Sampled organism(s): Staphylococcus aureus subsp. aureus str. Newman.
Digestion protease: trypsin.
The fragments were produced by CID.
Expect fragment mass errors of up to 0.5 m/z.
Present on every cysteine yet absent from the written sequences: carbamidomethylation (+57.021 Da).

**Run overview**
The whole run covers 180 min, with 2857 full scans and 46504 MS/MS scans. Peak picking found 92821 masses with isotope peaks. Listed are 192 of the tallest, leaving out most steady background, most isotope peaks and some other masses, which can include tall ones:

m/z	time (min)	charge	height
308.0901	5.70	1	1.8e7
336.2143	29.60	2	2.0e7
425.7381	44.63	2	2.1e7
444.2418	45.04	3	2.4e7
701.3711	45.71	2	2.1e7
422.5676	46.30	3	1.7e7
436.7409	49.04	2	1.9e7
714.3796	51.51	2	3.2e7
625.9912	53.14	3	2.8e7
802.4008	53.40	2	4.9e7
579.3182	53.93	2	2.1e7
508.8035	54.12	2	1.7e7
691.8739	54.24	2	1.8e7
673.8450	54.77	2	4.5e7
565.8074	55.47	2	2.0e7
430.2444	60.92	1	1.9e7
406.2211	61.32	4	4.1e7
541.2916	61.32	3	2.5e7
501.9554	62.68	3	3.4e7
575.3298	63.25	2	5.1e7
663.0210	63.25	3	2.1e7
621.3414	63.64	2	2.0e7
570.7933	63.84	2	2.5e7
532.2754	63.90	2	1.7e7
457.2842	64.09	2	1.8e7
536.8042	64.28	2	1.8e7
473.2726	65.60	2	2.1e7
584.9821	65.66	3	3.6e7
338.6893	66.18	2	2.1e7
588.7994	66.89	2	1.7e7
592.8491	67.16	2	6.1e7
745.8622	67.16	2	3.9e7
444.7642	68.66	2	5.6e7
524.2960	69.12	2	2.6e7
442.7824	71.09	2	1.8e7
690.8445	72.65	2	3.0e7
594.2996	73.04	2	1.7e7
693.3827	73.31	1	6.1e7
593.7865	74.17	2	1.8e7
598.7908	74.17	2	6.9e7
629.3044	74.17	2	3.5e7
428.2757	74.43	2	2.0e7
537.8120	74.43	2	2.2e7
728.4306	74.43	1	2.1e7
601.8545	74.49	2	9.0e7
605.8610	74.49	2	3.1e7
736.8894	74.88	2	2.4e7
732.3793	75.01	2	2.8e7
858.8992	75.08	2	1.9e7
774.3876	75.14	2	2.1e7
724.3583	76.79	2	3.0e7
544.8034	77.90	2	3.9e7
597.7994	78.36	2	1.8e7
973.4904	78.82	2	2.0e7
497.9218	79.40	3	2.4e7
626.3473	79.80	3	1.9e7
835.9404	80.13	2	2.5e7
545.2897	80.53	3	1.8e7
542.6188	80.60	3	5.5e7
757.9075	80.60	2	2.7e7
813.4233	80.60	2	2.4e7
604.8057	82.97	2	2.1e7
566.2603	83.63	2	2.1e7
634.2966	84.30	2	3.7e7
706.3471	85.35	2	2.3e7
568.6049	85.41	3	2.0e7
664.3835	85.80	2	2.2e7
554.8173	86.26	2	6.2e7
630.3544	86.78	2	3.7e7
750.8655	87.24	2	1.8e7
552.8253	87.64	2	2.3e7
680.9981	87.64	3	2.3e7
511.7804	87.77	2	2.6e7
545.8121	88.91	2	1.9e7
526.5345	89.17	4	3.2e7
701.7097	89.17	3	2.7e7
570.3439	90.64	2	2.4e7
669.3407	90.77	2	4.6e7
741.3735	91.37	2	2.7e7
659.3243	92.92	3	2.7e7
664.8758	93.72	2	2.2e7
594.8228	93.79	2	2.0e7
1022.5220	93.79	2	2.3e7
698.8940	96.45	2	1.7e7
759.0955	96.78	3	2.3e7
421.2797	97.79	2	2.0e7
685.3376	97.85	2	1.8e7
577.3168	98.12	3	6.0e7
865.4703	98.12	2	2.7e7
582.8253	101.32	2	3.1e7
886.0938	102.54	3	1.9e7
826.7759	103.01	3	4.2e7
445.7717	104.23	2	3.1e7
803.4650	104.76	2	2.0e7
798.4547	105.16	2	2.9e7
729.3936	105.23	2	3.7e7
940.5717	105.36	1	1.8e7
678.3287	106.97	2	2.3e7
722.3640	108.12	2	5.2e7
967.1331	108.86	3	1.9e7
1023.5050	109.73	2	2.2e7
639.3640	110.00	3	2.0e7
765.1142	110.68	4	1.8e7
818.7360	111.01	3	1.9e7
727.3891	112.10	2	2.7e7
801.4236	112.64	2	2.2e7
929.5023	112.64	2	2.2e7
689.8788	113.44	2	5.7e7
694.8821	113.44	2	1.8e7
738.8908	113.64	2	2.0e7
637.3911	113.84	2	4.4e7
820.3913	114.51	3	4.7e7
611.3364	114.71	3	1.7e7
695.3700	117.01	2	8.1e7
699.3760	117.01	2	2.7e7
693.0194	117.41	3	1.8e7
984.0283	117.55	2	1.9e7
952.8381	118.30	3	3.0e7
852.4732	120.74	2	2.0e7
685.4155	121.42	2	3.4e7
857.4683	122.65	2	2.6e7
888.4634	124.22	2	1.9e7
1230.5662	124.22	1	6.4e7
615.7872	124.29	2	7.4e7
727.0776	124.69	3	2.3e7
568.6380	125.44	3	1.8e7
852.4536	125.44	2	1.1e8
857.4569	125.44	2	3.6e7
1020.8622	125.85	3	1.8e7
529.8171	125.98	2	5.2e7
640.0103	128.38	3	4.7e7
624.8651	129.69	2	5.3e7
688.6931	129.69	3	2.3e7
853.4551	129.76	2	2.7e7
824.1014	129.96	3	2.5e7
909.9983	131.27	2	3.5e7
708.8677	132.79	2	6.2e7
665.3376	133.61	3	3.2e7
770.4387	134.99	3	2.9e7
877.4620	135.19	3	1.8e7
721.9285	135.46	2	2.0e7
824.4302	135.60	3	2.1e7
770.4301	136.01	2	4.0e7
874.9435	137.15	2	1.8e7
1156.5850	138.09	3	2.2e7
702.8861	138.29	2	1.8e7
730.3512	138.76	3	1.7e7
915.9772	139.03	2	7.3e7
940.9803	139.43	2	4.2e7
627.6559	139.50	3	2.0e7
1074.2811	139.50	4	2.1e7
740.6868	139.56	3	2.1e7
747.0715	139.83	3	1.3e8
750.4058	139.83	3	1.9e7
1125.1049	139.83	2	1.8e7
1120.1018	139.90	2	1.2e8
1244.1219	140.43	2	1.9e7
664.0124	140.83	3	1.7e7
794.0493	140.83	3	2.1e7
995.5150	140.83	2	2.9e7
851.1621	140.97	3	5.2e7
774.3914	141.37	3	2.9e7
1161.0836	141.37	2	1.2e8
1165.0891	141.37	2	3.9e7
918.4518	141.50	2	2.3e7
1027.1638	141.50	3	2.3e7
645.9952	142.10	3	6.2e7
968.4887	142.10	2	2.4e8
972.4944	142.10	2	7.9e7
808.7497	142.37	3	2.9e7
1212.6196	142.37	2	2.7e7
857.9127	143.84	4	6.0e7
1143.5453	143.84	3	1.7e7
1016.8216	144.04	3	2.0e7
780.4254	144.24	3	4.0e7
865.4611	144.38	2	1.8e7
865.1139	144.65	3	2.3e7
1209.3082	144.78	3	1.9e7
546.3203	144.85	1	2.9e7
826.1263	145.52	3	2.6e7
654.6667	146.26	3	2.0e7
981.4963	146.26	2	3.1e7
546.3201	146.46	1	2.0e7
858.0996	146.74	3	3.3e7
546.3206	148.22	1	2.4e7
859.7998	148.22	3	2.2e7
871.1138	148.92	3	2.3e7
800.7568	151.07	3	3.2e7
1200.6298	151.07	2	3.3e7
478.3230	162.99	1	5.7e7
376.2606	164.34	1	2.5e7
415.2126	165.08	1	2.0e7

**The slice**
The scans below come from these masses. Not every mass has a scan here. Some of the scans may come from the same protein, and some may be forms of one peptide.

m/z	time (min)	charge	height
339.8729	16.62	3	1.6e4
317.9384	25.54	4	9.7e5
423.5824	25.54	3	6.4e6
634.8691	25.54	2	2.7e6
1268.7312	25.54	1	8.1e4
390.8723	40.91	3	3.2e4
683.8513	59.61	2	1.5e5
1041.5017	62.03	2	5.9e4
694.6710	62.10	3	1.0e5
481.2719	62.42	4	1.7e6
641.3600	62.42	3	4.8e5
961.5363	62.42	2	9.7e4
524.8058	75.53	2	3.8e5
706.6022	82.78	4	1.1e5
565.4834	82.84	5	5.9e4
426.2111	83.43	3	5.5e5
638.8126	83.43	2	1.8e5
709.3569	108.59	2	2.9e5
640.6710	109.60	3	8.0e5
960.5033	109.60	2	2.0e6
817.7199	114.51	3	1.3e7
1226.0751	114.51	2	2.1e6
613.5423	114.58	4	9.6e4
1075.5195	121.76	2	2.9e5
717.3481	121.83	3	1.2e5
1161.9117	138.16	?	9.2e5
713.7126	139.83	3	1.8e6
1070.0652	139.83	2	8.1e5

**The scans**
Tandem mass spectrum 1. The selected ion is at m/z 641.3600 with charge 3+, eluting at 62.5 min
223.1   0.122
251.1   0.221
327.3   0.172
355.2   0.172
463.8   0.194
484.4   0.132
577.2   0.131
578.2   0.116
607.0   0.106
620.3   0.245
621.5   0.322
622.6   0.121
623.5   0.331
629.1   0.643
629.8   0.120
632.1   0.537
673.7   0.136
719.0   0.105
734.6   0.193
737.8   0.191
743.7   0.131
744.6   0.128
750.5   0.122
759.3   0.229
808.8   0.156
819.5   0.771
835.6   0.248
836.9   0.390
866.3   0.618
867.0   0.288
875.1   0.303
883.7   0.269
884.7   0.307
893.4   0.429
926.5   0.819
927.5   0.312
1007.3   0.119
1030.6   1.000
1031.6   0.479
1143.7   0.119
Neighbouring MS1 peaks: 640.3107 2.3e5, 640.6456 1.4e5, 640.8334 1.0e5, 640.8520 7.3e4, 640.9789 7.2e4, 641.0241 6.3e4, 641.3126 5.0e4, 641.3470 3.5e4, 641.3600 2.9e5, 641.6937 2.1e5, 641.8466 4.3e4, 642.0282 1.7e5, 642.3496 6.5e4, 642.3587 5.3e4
Explained peaks: 484.4 -> y12+++, 621.5 -> y5, 622.6 -> y5 M+1, 734.6 -> y6, 750.5 -> b13-H2O++, 759.3 -> b13++, 835.6 -> y7, 836.9 -> y14++, 884.7 -> b15++, 893.4 -> y15++
Possible peptides:
#1 K[Label:13C(6)15N(2)]ISK[Label:13C(6)15N(2)]EELDQTLTDLHK[Label:13C(6)15N(2)] 90%
Source protein: 5-methyltetrahydropteroyltriglutamate--homocysteine methyltransferase (metE, A6QE38)

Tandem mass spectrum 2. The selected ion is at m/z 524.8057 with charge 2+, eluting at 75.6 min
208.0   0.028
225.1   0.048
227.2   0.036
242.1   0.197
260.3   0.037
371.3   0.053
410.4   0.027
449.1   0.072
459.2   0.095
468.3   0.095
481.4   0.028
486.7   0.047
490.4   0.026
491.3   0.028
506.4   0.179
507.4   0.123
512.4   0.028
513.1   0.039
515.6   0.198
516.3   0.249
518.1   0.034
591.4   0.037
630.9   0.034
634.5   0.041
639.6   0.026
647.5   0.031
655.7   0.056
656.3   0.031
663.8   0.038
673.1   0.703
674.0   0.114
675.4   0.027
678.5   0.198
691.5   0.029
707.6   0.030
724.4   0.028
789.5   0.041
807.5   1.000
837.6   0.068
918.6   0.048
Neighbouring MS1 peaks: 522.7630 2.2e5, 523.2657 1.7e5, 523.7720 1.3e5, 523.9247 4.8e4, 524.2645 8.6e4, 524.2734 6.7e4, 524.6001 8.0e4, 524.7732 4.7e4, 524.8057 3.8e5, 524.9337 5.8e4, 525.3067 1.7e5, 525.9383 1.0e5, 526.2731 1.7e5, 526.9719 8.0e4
Explained peaks: 225.1 -> b2-NH3, 242.1 -> b2, 260.3 -> y2, 371.3 -> b3, 468.3 -> y8++, 515.6 -> precursor-H2O++, 591.4 -> y5, 678.5 -> y6, 807.5 -> y7, 918.6 -> y8-NH3
Possible peptides:
#1 LQESAFLLK 99%
Source protein: DNA topoisomerase 4 subunit B (parE, P0C1S7)

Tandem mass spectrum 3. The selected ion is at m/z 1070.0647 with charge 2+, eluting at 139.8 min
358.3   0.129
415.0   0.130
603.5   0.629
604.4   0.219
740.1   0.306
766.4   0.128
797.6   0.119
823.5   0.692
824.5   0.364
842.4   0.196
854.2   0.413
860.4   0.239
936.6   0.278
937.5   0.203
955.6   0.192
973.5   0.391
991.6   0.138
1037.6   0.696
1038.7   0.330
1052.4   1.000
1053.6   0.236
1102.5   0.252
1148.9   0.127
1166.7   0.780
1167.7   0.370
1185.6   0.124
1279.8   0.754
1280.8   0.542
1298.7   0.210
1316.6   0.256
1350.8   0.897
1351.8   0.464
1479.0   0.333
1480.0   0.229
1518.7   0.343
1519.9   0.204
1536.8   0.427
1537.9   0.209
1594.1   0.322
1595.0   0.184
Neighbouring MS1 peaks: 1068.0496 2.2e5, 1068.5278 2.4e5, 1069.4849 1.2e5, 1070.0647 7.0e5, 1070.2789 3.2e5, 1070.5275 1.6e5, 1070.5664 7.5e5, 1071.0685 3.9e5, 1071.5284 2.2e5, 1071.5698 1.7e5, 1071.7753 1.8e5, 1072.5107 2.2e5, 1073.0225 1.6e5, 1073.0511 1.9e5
Explained peaks: 603.5 -> y5, 604.4 -> y5 M+1, 740.1 -> y13++, 766.4 -> y6, 797.6 -> y14++, 823.5 -> y7, 824.5 -> y7 M+1, 842.4 -> b8-H2O, 854.2 -> y15++, 860.4 -> b8, 936.6 -> y8, 937.5 -> y8 M+1, 955.6 -> b9-H2O, 973.5 -> b9, 1037.6 -> y9, 1038.7 -> y9 M+1, 1102.5 -> b10, 1166.7 -> y10, 1167.7 -> y10 M+1, 1185.6 -> b11-H2O, 1279.8 -> y11, 1280.8 -> y11 M+1, 1298.7 -> b12-H2O, 1316.6 -> b12, 1350.8 -> y12, 1351.8 -> y12 M+1, 1479.0 -> y13, 1480.0 -> y13 M+1, 1518.7 -> b14-H2O, 1519.9 -> b14-H2O M+1, 1536.8 -> b14, 1537.9 -> b14 M+1, 1594.1 -> y14, 1595.0 -> y14 M+1
Possible peptides:
#1 ESTDIDKAIETLGYPFIVK 99%
Source protein: N5-carboxyaminoimidazole ribonucleotide synthase (purK, Q99V32)

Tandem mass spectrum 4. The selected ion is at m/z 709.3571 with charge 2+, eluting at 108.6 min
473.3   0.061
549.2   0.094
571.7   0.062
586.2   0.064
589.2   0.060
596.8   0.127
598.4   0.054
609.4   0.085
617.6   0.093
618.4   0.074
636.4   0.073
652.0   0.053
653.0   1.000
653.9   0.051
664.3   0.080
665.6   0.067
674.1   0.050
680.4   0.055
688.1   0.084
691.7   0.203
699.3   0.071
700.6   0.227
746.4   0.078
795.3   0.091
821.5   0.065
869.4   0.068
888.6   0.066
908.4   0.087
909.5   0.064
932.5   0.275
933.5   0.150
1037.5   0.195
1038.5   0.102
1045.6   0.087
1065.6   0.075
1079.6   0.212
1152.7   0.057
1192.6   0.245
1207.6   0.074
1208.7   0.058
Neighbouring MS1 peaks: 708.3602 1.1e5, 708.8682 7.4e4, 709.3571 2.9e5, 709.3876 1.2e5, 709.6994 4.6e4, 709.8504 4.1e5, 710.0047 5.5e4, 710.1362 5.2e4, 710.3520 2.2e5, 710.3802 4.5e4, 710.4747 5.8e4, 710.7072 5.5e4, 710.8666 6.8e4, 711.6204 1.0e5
Explained peaks: 549.2 -> y4, 653.0 -> y11++, 664.3 -> y5, 700.6 -> precursor-H2O++, 795.3 -> y6, 869.4 -> b8, 908.4 -> y7, 909.5 -> y7 M+1, 1037.5 -> y8, 1038.5 -> y8 M+1, 1207.6 -> y10, 1208.7 -> y10 M+1
Possible peptides:
#1 IPGIELMDECLK 99%
Source protein: N-acetylglucosaminyldiphosphoundecaprenol N-acetyl-beta-D-mannosaminyltransferase (tarA, Q9LC45)

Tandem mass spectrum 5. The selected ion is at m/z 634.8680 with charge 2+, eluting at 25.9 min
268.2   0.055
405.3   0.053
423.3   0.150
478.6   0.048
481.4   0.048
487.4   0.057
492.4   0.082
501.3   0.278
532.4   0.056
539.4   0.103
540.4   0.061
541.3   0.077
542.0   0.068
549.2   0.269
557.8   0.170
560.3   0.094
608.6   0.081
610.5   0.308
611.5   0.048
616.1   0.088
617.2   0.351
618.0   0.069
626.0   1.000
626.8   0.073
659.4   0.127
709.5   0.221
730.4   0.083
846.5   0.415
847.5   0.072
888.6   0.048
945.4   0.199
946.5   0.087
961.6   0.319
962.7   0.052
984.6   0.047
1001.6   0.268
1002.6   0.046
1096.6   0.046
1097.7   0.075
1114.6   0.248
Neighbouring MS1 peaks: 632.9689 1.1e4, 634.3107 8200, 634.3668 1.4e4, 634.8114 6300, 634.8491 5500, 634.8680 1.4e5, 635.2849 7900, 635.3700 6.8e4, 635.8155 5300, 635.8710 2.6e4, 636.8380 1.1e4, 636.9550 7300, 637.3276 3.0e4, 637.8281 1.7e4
Explained peaks: 268.2 -> y2, 405.3 -> b4-H2O, 423.3 -> b4, 481.4 -> y9++, 492.4 -> b10-H2O++, 501.3 -> b10++, 532.4 -> a5, 539.4 -> y5, 557.8 -> b11++, 560.3 -> b5, 610.5 -> y6, 611.5 -> y6 M+1, 626.0 -> precursor-H2O++, 659.4 -> b6, 709.5 -> y7, 730.4 -> b7, 846.5 -> y8, 847.5 -> y8 M+1, 888.6 -> b9, 961.6 -> y9, 962.7 -> y9 M+1, 984.6 -> b10-NH3, 1001.6 -> b10, 1002.6 -> b10 M+1, 1096.6 -> b11-H2O, 1114.6 -> b11
Possible peptides:
#1 GNK[Label:13C(6)15N(2)]DHVASALIK[Label:13C(6)15N(2)] 99%
Source protein: 5-methyltetrahydropteroyltriglutamate--homocysteine methyltransferase (metE, A6QE38)

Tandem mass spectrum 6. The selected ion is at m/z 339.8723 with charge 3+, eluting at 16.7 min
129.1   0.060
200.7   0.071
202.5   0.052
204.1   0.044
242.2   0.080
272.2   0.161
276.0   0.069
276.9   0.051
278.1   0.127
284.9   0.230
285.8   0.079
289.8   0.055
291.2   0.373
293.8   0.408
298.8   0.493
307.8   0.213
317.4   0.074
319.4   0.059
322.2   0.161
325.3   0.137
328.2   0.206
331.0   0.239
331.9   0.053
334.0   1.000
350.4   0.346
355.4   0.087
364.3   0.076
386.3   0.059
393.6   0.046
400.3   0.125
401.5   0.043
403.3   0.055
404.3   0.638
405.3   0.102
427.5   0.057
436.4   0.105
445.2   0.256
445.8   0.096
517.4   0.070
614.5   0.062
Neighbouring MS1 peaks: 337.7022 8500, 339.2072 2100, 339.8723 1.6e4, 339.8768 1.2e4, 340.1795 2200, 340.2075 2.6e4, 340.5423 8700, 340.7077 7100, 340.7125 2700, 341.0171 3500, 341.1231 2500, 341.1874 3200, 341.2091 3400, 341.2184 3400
Explained peaks: 200.7 -> b3++, 204.1 -> y2, 242.2 -> b4-H2O++, 291.2 -> y3, 298.8 -> b5-H2O++, 307.8 -> b5++, 334.0 -> precursor-H2O+++, 355.4 -> b6-H2O++, 364.3 -> b6++, 386.3 -> y4-H2O, 400.3 -> b3, 401.5 -> b3 M+1, 404.3 -> y4, 405.3 -> y4 M+1, 436.4 -> b8++, 517.4 -> y5, 614.5 -> b5
Possible peptides:
#1 RKDTLLSGK 99%
Source protein: DNA topoisomerase 4 subunit B (parE, P0C1S7)

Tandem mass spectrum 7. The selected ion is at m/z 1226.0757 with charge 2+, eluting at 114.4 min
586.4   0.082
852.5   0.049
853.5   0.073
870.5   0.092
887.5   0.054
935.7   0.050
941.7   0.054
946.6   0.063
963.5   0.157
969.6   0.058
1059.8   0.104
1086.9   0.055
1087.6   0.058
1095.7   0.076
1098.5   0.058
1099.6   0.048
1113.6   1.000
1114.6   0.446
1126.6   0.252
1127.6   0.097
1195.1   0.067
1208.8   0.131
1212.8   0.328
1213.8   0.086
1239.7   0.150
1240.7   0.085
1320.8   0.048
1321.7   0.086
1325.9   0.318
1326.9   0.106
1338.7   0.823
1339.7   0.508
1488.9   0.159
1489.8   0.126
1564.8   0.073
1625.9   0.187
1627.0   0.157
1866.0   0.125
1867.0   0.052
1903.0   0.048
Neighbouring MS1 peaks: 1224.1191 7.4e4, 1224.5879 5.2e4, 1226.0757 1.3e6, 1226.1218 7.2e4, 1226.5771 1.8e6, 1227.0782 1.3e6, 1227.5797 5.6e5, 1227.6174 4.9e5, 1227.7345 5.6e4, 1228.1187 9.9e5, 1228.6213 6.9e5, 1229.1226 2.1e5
Explained peaks: 586.4 -> y5, 870.5 -> y7-NH3, 887.5 -> y7, 935.7 -> a7, 946.6 -> b7-NH3, 963.5 -> b7, 1059.8 -> y17++, 1095.7 -> y9-H2O, 1098.5 -> a8, 1113.6 -> y9, 1114.6 -> y9 M+1, 1126.6 -> b8, 1127.6 -> b8 M+1, 1212.8 -> y10, 1213.8 -> y10 M+1, 1239.7 -> b9, 1240.7 -> b9 M+1, 1320.8 -> b10-H2O, 1321.7 -> b10-NH3, 1325.9 -> y11, 1326.9 -> y11 M+1, 1338.7 -> b10, 1339.7 -> b10 M+1, 1488.9 -> y12, 1489.8 -> y12 M+1, 1564.8 -> b12, 1625.9 -> y13, 1627.0 -> y13 M+1, 1866.0 -> b14, 1867.0 -> b14 M+1, 1903.0 -> y15
Possible peptides:
#1 WFNTNYHYIVPEWDNVEPK 99%
Source protein: 5-methyltetrahydropteroyltriglutamate--homocysteine methyltransferase (metE, A6QE38)

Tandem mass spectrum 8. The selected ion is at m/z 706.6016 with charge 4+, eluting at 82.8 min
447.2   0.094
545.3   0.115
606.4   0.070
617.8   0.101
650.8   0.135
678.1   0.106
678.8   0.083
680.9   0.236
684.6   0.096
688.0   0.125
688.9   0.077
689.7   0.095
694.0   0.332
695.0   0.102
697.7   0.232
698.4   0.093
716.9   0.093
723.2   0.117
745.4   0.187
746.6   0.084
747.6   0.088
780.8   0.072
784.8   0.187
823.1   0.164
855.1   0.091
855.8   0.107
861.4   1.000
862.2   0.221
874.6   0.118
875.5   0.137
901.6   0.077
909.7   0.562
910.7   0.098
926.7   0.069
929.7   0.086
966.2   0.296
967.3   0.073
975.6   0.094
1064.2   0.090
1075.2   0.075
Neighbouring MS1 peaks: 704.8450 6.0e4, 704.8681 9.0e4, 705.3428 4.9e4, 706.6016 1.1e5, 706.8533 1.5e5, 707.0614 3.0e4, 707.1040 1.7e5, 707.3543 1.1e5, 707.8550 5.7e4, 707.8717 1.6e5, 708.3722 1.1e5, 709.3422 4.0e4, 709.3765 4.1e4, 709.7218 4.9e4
Explained peaks: 447.2 -> b8++, 545.3 -> y4, 617.8 -> b16+++, 694.0 -> b18+++, 723.2 -> y12++, 745.4 -> y6, 780.8 -> y13++, 861.4 -> y22+++, 874.6 -> y7, 875.5 -> b8-H2O, 909.7 -> y15++, 966.2 -> y16++, 975.6 -> b17++
Possible peptides:
#1 NKDDIIGHIEEDRNSNVESIQIER 99%
Source protein: Chromosome partioning ParB family protein (NWMN_2609, A0A0H3KJC5)

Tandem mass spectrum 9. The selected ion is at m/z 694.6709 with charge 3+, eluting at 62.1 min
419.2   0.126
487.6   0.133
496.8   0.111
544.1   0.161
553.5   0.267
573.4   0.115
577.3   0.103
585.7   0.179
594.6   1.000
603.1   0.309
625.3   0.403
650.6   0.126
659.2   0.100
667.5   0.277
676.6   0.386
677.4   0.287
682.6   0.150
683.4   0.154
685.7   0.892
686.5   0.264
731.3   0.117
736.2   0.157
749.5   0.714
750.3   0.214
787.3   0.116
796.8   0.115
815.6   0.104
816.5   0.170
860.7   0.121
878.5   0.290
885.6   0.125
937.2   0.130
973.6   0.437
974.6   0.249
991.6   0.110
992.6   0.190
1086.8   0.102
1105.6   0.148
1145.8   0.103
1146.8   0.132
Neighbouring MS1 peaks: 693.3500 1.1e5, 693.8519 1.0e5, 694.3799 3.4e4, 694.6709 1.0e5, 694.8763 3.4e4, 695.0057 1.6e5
Explained peaks: 419.2 -> y5, 496.8 -> b8++, 553.5 -> b9++, 577.3 -> y7, 603.1 -> b10++, 667.5 -> b11++, 731.3 -> y9-H2O, 749.5 -> y9, 878.5 -> y10, 992.6 -> b8, 1105.6 -> b9
Possible peptides:
#1 NTEKNELYLVEGDSAGGSAK 90%
Source protein: DNA topoisomerase 4 subunit B (parE, P0C1S7)

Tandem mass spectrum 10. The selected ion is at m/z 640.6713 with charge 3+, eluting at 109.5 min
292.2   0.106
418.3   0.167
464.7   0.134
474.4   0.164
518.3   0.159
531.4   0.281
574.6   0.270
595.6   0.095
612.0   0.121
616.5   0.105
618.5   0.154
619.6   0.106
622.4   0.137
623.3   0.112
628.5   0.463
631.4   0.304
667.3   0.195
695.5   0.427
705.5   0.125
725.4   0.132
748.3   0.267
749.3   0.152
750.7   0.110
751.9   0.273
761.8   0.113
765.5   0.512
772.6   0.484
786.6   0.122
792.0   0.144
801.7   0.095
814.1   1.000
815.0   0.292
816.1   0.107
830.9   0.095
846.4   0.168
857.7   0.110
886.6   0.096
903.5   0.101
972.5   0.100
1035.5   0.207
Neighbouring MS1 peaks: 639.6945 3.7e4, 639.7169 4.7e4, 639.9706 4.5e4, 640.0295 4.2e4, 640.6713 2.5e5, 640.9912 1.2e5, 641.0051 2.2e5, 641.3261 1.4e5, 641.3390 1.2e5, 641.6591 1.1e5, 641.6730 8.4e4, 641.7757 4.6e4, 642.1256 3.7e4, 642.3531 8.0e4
Explained peaks: 418.3 -> y3, 518.3 -> b9++, 531.4 -> y4, 616.5 -> b5, 695.5 -> b12++, 751.9 -> b13++, 765.5 -> y13++, 772.6 -> y6, 1035.5 -> b9
Possible peptides:
#1 YNIPQGYQAIQLLQDR 90%
Source protein: N5-carboxyaminoimidazole ribonucleotide synthase (purK, Q99V32)

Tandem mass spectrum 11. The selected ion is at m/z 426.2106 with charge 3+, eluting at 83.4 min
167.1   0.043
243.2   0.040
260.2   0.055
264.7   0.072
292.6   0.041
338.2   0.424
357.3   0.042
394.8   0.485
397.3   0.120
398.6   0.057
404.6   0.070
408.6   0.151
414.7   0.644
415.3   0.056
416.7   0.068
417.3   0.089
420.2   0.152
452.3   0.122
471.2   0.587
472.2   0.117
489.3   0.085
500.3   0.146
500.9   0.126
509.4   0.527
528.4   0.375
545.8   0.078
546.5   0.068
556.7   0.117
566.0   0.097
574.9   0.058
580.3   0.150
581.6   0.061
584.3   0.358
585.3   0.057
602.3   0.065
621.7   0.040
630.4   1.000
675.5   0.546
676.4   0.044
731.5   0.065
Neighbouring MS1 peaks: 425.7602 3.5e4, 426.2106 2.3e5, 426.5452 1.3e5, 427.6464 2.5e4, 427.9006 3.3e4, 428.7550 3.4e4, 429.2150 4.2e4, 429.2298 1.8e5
Explained peaks: 264.7 -> y4++, 338.2 -> y5++, 357.3 -> b3-NH3, 394.8 -> y6++, 397.3 -> y3, 452.3 -> y7++, 471.2 -> b4-H2O, 489.3 -> b4, 500.3 -> b8-H2O++ or y8-H2O++, 509.4 -> y8++ or b8++, 528.4 -> y4, 566.0 -> b9++ or y9-H2O++, 574.9 -> y9++, 602.3 -> b5, 675.5 -> y5, 676.4 -> y5 M+1
Possible peptides:
#1 QMNDLFMHLK 99%
Source protein: Uncharacterized protein (NWMN_1244, A0A0H3K8I0)

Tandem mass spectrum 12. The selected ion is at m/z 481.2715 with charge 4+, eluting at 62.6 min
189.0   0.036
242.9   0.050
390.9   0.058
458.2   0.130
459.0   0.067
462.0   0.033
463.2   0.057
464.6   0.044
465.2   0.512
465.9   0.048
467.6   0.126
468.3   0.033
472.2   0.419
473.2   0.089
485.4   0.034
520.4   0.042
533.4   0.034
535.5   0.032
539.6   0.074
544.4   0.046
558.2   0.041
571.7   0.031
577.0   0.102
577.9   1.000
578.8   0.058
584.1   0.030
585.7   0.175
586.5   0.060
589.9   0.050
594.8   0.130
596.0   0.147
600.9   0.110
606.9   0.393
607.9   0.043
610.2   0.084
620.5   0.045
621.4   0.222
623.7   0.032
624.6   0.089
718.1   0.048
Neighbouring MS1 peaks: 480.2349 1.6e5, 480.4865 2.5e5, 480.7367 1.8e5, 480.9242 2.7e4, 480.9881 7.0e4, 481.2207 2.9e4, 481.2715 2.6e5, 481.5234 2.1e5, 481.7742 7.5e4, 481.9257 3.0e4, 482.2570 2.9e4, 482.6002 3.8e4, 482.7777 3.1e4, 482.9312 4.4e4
Explained peaks: 520.4 -> y4, 585.7 -> b10-H2O++, 594.8 -> b10++, 596.0 -> y15+++ or y10++, 621.4 -> y5
Possible peptides:
#1 K[Label:13C(6)15N(2)]ISK[Label:13C(6)15N(2)]EELDQTLTDLHK[Label:13C(6)15N(2)] 99%
Source protein: 5-methyltetrahydropteroyltriglutamate--homocysteine methyltransferase (metE, A6QE38)

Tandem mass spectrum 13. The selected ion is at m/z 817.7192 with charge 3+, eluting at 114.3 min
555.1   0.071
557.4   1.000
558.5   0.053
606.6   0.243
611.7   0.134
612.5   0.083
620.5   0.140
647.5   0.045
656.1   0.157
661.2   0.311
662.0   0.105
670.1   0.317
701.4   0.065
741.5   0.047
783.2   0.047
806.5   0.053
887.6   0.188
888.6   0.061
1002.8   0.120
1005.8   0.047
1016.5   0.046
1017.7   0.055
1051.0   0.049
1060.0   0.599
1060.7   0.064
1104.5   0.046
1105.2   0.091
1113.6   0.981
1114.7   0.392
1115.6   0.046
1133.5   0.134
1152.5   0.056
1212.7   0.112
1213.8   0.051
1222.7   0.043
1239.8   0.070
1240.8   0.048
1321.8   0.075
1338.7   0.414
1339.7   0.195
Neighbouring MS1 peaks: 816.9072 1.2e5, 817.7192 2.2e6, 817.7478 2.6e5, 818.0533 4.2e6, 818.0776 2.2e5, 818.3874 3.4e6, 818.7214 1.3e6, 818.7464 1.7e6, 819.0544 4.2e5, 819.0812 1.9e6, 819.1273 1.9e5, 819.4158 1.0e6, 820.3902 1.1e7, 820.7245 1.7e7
Same neutral mass as scan 7, in a different charge state and at about the same time. Recurring here: that scan's b9, b10, y7, y9, y10 and y17++.
Explained peaks: 557.4 -> y9++, 611.7 -> b9-H2O++ or b9-NH3++, 620.5 -> b9++, 670.1 -> b10++, 701.4 -> y6, 783.2 -> b12++, 887.6 -> y7, 888.6 -> y7 M+1, 1002.8 -> y16++, 1016.5 -> y8, 1060.0 -> y17++, 1104.5 -> b17++, 1113.6 -> y9, 1114.7 -> y9 M+1, 1133.5 -> y18++, 1212.7 -> y10, 1213.8 -> y10 M+1, 1222.7 -> b9-NH3, 1239.8 -> b9, 1240.8 -> b9 M+1, 1321.8 -> b10-NH3, 1338.7 -> b10, 1339.7 -> b10 M+1
Possible peptides:
#1 WFNTNYHYIVPEWDNVEPK 99%
Source protein: 5-methyltetrahydropteroyltriglutamate--homocysteine methyltransferase (metE, A6QE38)

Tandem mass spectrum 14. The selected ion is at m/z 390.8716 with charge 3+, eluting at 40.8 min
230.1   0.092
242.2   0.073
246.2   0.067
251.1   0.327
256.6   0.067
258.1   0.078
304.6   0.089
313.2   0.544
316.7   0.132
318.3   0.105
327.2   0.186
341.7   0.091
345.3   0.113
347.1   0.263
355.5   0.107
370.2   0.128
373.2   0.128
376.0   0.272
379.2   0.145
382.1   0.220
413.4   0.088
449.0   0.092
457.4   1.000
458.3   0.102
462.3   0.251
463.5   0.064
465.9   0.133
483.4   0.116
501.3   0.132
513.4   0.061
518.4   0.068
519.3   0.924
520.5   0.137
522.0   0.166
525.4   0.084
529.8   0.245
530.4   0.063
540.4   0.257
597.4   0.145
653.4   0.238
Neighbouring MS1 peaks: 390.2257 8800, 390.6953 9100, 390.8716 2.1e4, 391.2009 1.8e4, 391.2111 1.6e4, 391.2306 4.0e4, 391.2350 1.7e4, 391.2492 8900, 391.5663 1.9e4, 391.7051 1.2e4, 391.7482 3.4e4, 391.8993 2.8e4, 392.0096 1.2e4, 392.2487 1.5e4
Explained peaks: nothing assigned
Possible peptides: no confident match

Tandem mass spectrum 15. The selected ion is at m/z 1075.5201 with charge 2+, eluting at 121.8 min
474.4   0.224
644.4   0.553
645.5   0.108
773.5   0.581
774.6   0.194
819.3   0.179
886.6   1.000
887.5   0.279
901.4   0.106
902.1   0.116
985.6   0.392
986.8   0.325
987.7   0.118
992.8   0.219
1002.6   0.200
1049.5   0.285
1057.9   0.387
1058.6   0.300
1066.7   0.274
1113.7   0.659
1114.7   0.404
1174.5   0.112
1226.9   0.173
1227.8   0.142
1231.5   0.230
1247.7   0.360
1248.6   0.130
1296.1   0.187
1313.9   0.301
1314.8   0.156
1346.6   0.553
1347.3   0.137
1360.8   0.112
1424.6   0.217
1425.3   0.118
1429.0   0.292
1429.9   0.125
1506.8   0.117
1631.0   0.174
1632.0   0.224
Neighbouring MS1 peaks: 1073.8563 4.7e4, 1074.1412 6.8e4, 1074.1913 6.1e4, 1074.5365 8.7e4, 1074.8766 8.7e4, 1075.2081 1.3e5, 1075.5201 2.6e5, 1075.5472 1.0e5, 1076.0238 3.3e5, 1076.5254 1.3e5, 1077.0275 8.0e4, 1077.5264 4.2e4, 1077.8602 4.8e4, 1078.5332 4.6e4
Explained peaks: 474.4 -> y4, 644.4 -> y6, 645.5 -> y6 M+1, 773.5 -> y7, 774.6 -> y7 M+1, 819.3 -> b7-H2O, 886.6 -> y8, 887.5 -> y8 M+1, 985.6 -> y9, 1002.6 -> y18-H2O++, 1066.7 -> precursor-H2O++, 1113.7 -> y10, 1114.7 -> y10 M+1, 1226.9 -> y11, 1227.8 -> y11 M+1, 1313.9 -> y12, 1314.8 -> y12 M+1, 1429.0 -> y13, 1429.9 -> y13 M+1, 1506.8 -> b13, 1631.0 -> y15
Possible peptides:
#1 QNNYSDDSIQVLEGLEAVR 99%
Source protein: DNA topoisomerase 4 subunit B (parE, P0C1S7)

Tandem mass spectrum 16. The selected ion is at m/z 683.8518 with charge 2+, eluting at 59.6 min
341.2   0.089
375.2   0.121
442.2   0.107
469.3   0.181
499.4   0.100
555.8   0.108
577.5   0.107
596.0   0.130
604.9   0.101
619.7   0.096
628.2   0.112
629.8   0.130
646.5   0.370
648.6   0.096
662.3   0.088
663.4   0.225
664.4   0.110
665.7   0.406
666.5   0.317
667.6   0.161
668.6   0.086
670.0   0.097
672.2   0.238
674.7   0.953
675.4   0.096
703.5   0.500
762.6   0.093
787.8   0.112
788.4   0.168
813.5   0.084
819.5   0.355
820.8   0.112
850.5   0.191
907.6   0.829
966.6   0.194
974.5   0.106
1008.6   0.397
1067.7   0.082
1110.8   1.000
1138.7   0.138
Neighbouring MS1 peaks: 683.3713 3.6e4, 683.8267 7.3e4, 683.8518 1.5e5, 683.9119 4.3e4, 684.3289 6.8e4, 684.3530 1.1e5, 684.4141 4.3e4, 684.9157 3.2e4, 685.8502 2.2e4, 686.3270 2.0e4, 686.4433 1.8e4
Explained peaks: 341.2 -> b4-H2O, 375.2 -> y3, 442.2 -> b5-H2O, 499.4 -> b6-H2O, 604.9 -> y12++, 646.5 -> y6, 664.4 -> b7, 674.7 -> precursor-H2O++, 703.5 -> y7, 850.5 -> y8, 907.6 -> y9, 974.5 -> b11-H2O, 1008.6 -> y10
Possible peptides:
#1 TGSLTGFGGTINNK 99%
Source protein: Methylated-DNA--protein-cysteine methyltransferase (NWMN_2447, A0A0H3KF63)

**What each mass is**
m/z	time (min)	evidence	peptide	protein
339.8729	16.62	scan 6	RKDTLLSGK	parE
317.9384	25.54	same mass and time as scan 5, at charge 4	GNK[Label:13C(6)15N(2)]DHVASALIK[Label:13C(6)15N(2)]	metE
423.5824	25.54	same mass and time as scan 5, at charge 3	GNK[Label:13C(6)15N(2)]DHVASALIK[Label:13C(6)15N(2)]	metE
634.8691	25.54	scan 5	GNK[Label:13C(6)15N(2)]DHVASALIK[Label:13C(6)15N(2)]	metE
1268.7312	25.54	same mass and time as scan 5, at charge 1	GNK[Label:13C(6)15N(2)]DHVASALIK[Label:13C(6)15N(2)]	metE
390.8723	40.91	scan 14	not assigned	-
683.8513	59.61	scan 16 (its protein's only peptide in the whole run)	TGSLTGFGGTINNK	Methylated-DNA--protein-cysteine methyltransferase (A0A0H3KF63) (rests on one peptide)
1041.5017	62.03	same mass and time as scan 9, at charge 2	NTEKNELYLVEGDSAGGSAK	parE
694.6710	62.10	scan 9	NTEKNELYLVEGDSAGGSAK	parE
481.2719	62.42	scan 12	K[Label:13C(6)15N(2)]ISK[Label:13C(6)15N(2)]EELDQTLTDLHK[Label:13C(6)15N(2)]	metE
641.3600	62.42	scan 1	K[Label:13C(6)15N(2)]ISK[Label:13C(6)15N(2)]EELDQTLTDLHK[Label:13C(6)15N(2)]	metE
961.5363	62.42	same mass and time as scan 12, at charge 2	K[Label:13C(6)15N(2)]ISK[Label:13C(6)15N(2)]EELDQTLTDLHK[Label:13C(6)15N(2)]	metE
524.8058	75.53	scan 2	LQESAFLLK	parE
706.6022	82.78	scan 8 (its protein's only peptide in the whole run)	NKDDIIGHIEEDRNSNVESIQIER	Chromosome partioning ParB family protein (A0A0H3KJC5) (rests on one peptide)
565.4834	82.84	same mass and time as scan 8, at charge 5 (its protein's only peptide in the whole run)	NKDDIIGHIEEDRNSNVESIQIER	Chromosome partioning ParB family protein (A0A0H3KJC5) (rests on one peptide)
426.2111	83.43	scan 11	QMNDLFMHLK	Uncharacterized protein (A0A0H3K8I0)
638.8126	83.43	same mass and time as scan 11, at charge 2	QMNDLFMHLK	Uncharacterized protein (A0A0H3K8I0)
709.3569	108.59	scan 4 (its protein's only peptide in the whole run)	IPGIELMDECLK	tarA (rests on one peptide)
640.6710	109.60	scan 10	YNIPQGYQAIQLLQDR	purK
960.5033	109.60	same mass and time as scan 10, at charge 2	YNIPQGYQAIQLLQDR	purK
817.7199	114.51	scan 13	WFNTNYHYIVPEWDNVEPK	metE
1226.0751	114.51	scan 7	WFNTNYHYIVPEWDNVEPK	metE
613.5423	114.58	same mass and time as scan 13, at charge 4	WFNTNYHYIVPEWDNVEPK	metE
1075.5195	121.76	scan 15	QNNYSDDSIQVLEGLEAVR	parE
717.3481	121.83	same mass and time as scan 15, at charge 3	QNNYSDDSIQVLEGLEAVR	parE
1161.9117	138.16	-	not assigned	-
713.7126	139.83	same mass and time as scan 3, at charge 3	ESTDIDKAIETLGYPFIVK	purK
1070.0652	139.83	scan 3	ESTDIDKAIETLGYPFIVK	purK

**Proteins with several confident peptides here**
- Scans 1, 5, 7, 12 and 13: 3 peptides of 5-methyltetrahydropteroyltriglutamate--homocysteine methyltransferase (metE, A6QE38). These scans cover residues 31-46 and 101-131 of its 742 residues.
- Scans 2, 6, 9 and 15: 4 peptides of DNA topoisomerase 4 subunit B (parE, P0C1S7). These scans cover residues 4-22, 192-200, 404-412 and 420-439 of its 663 residues.
- Scans 3 and 10: 2 peptides of N5-carboxyaminoimidazole ribonucleotide synthase (purK, Q99V32). These scans cover residues 93-108 and 130-148 of its 374 residues.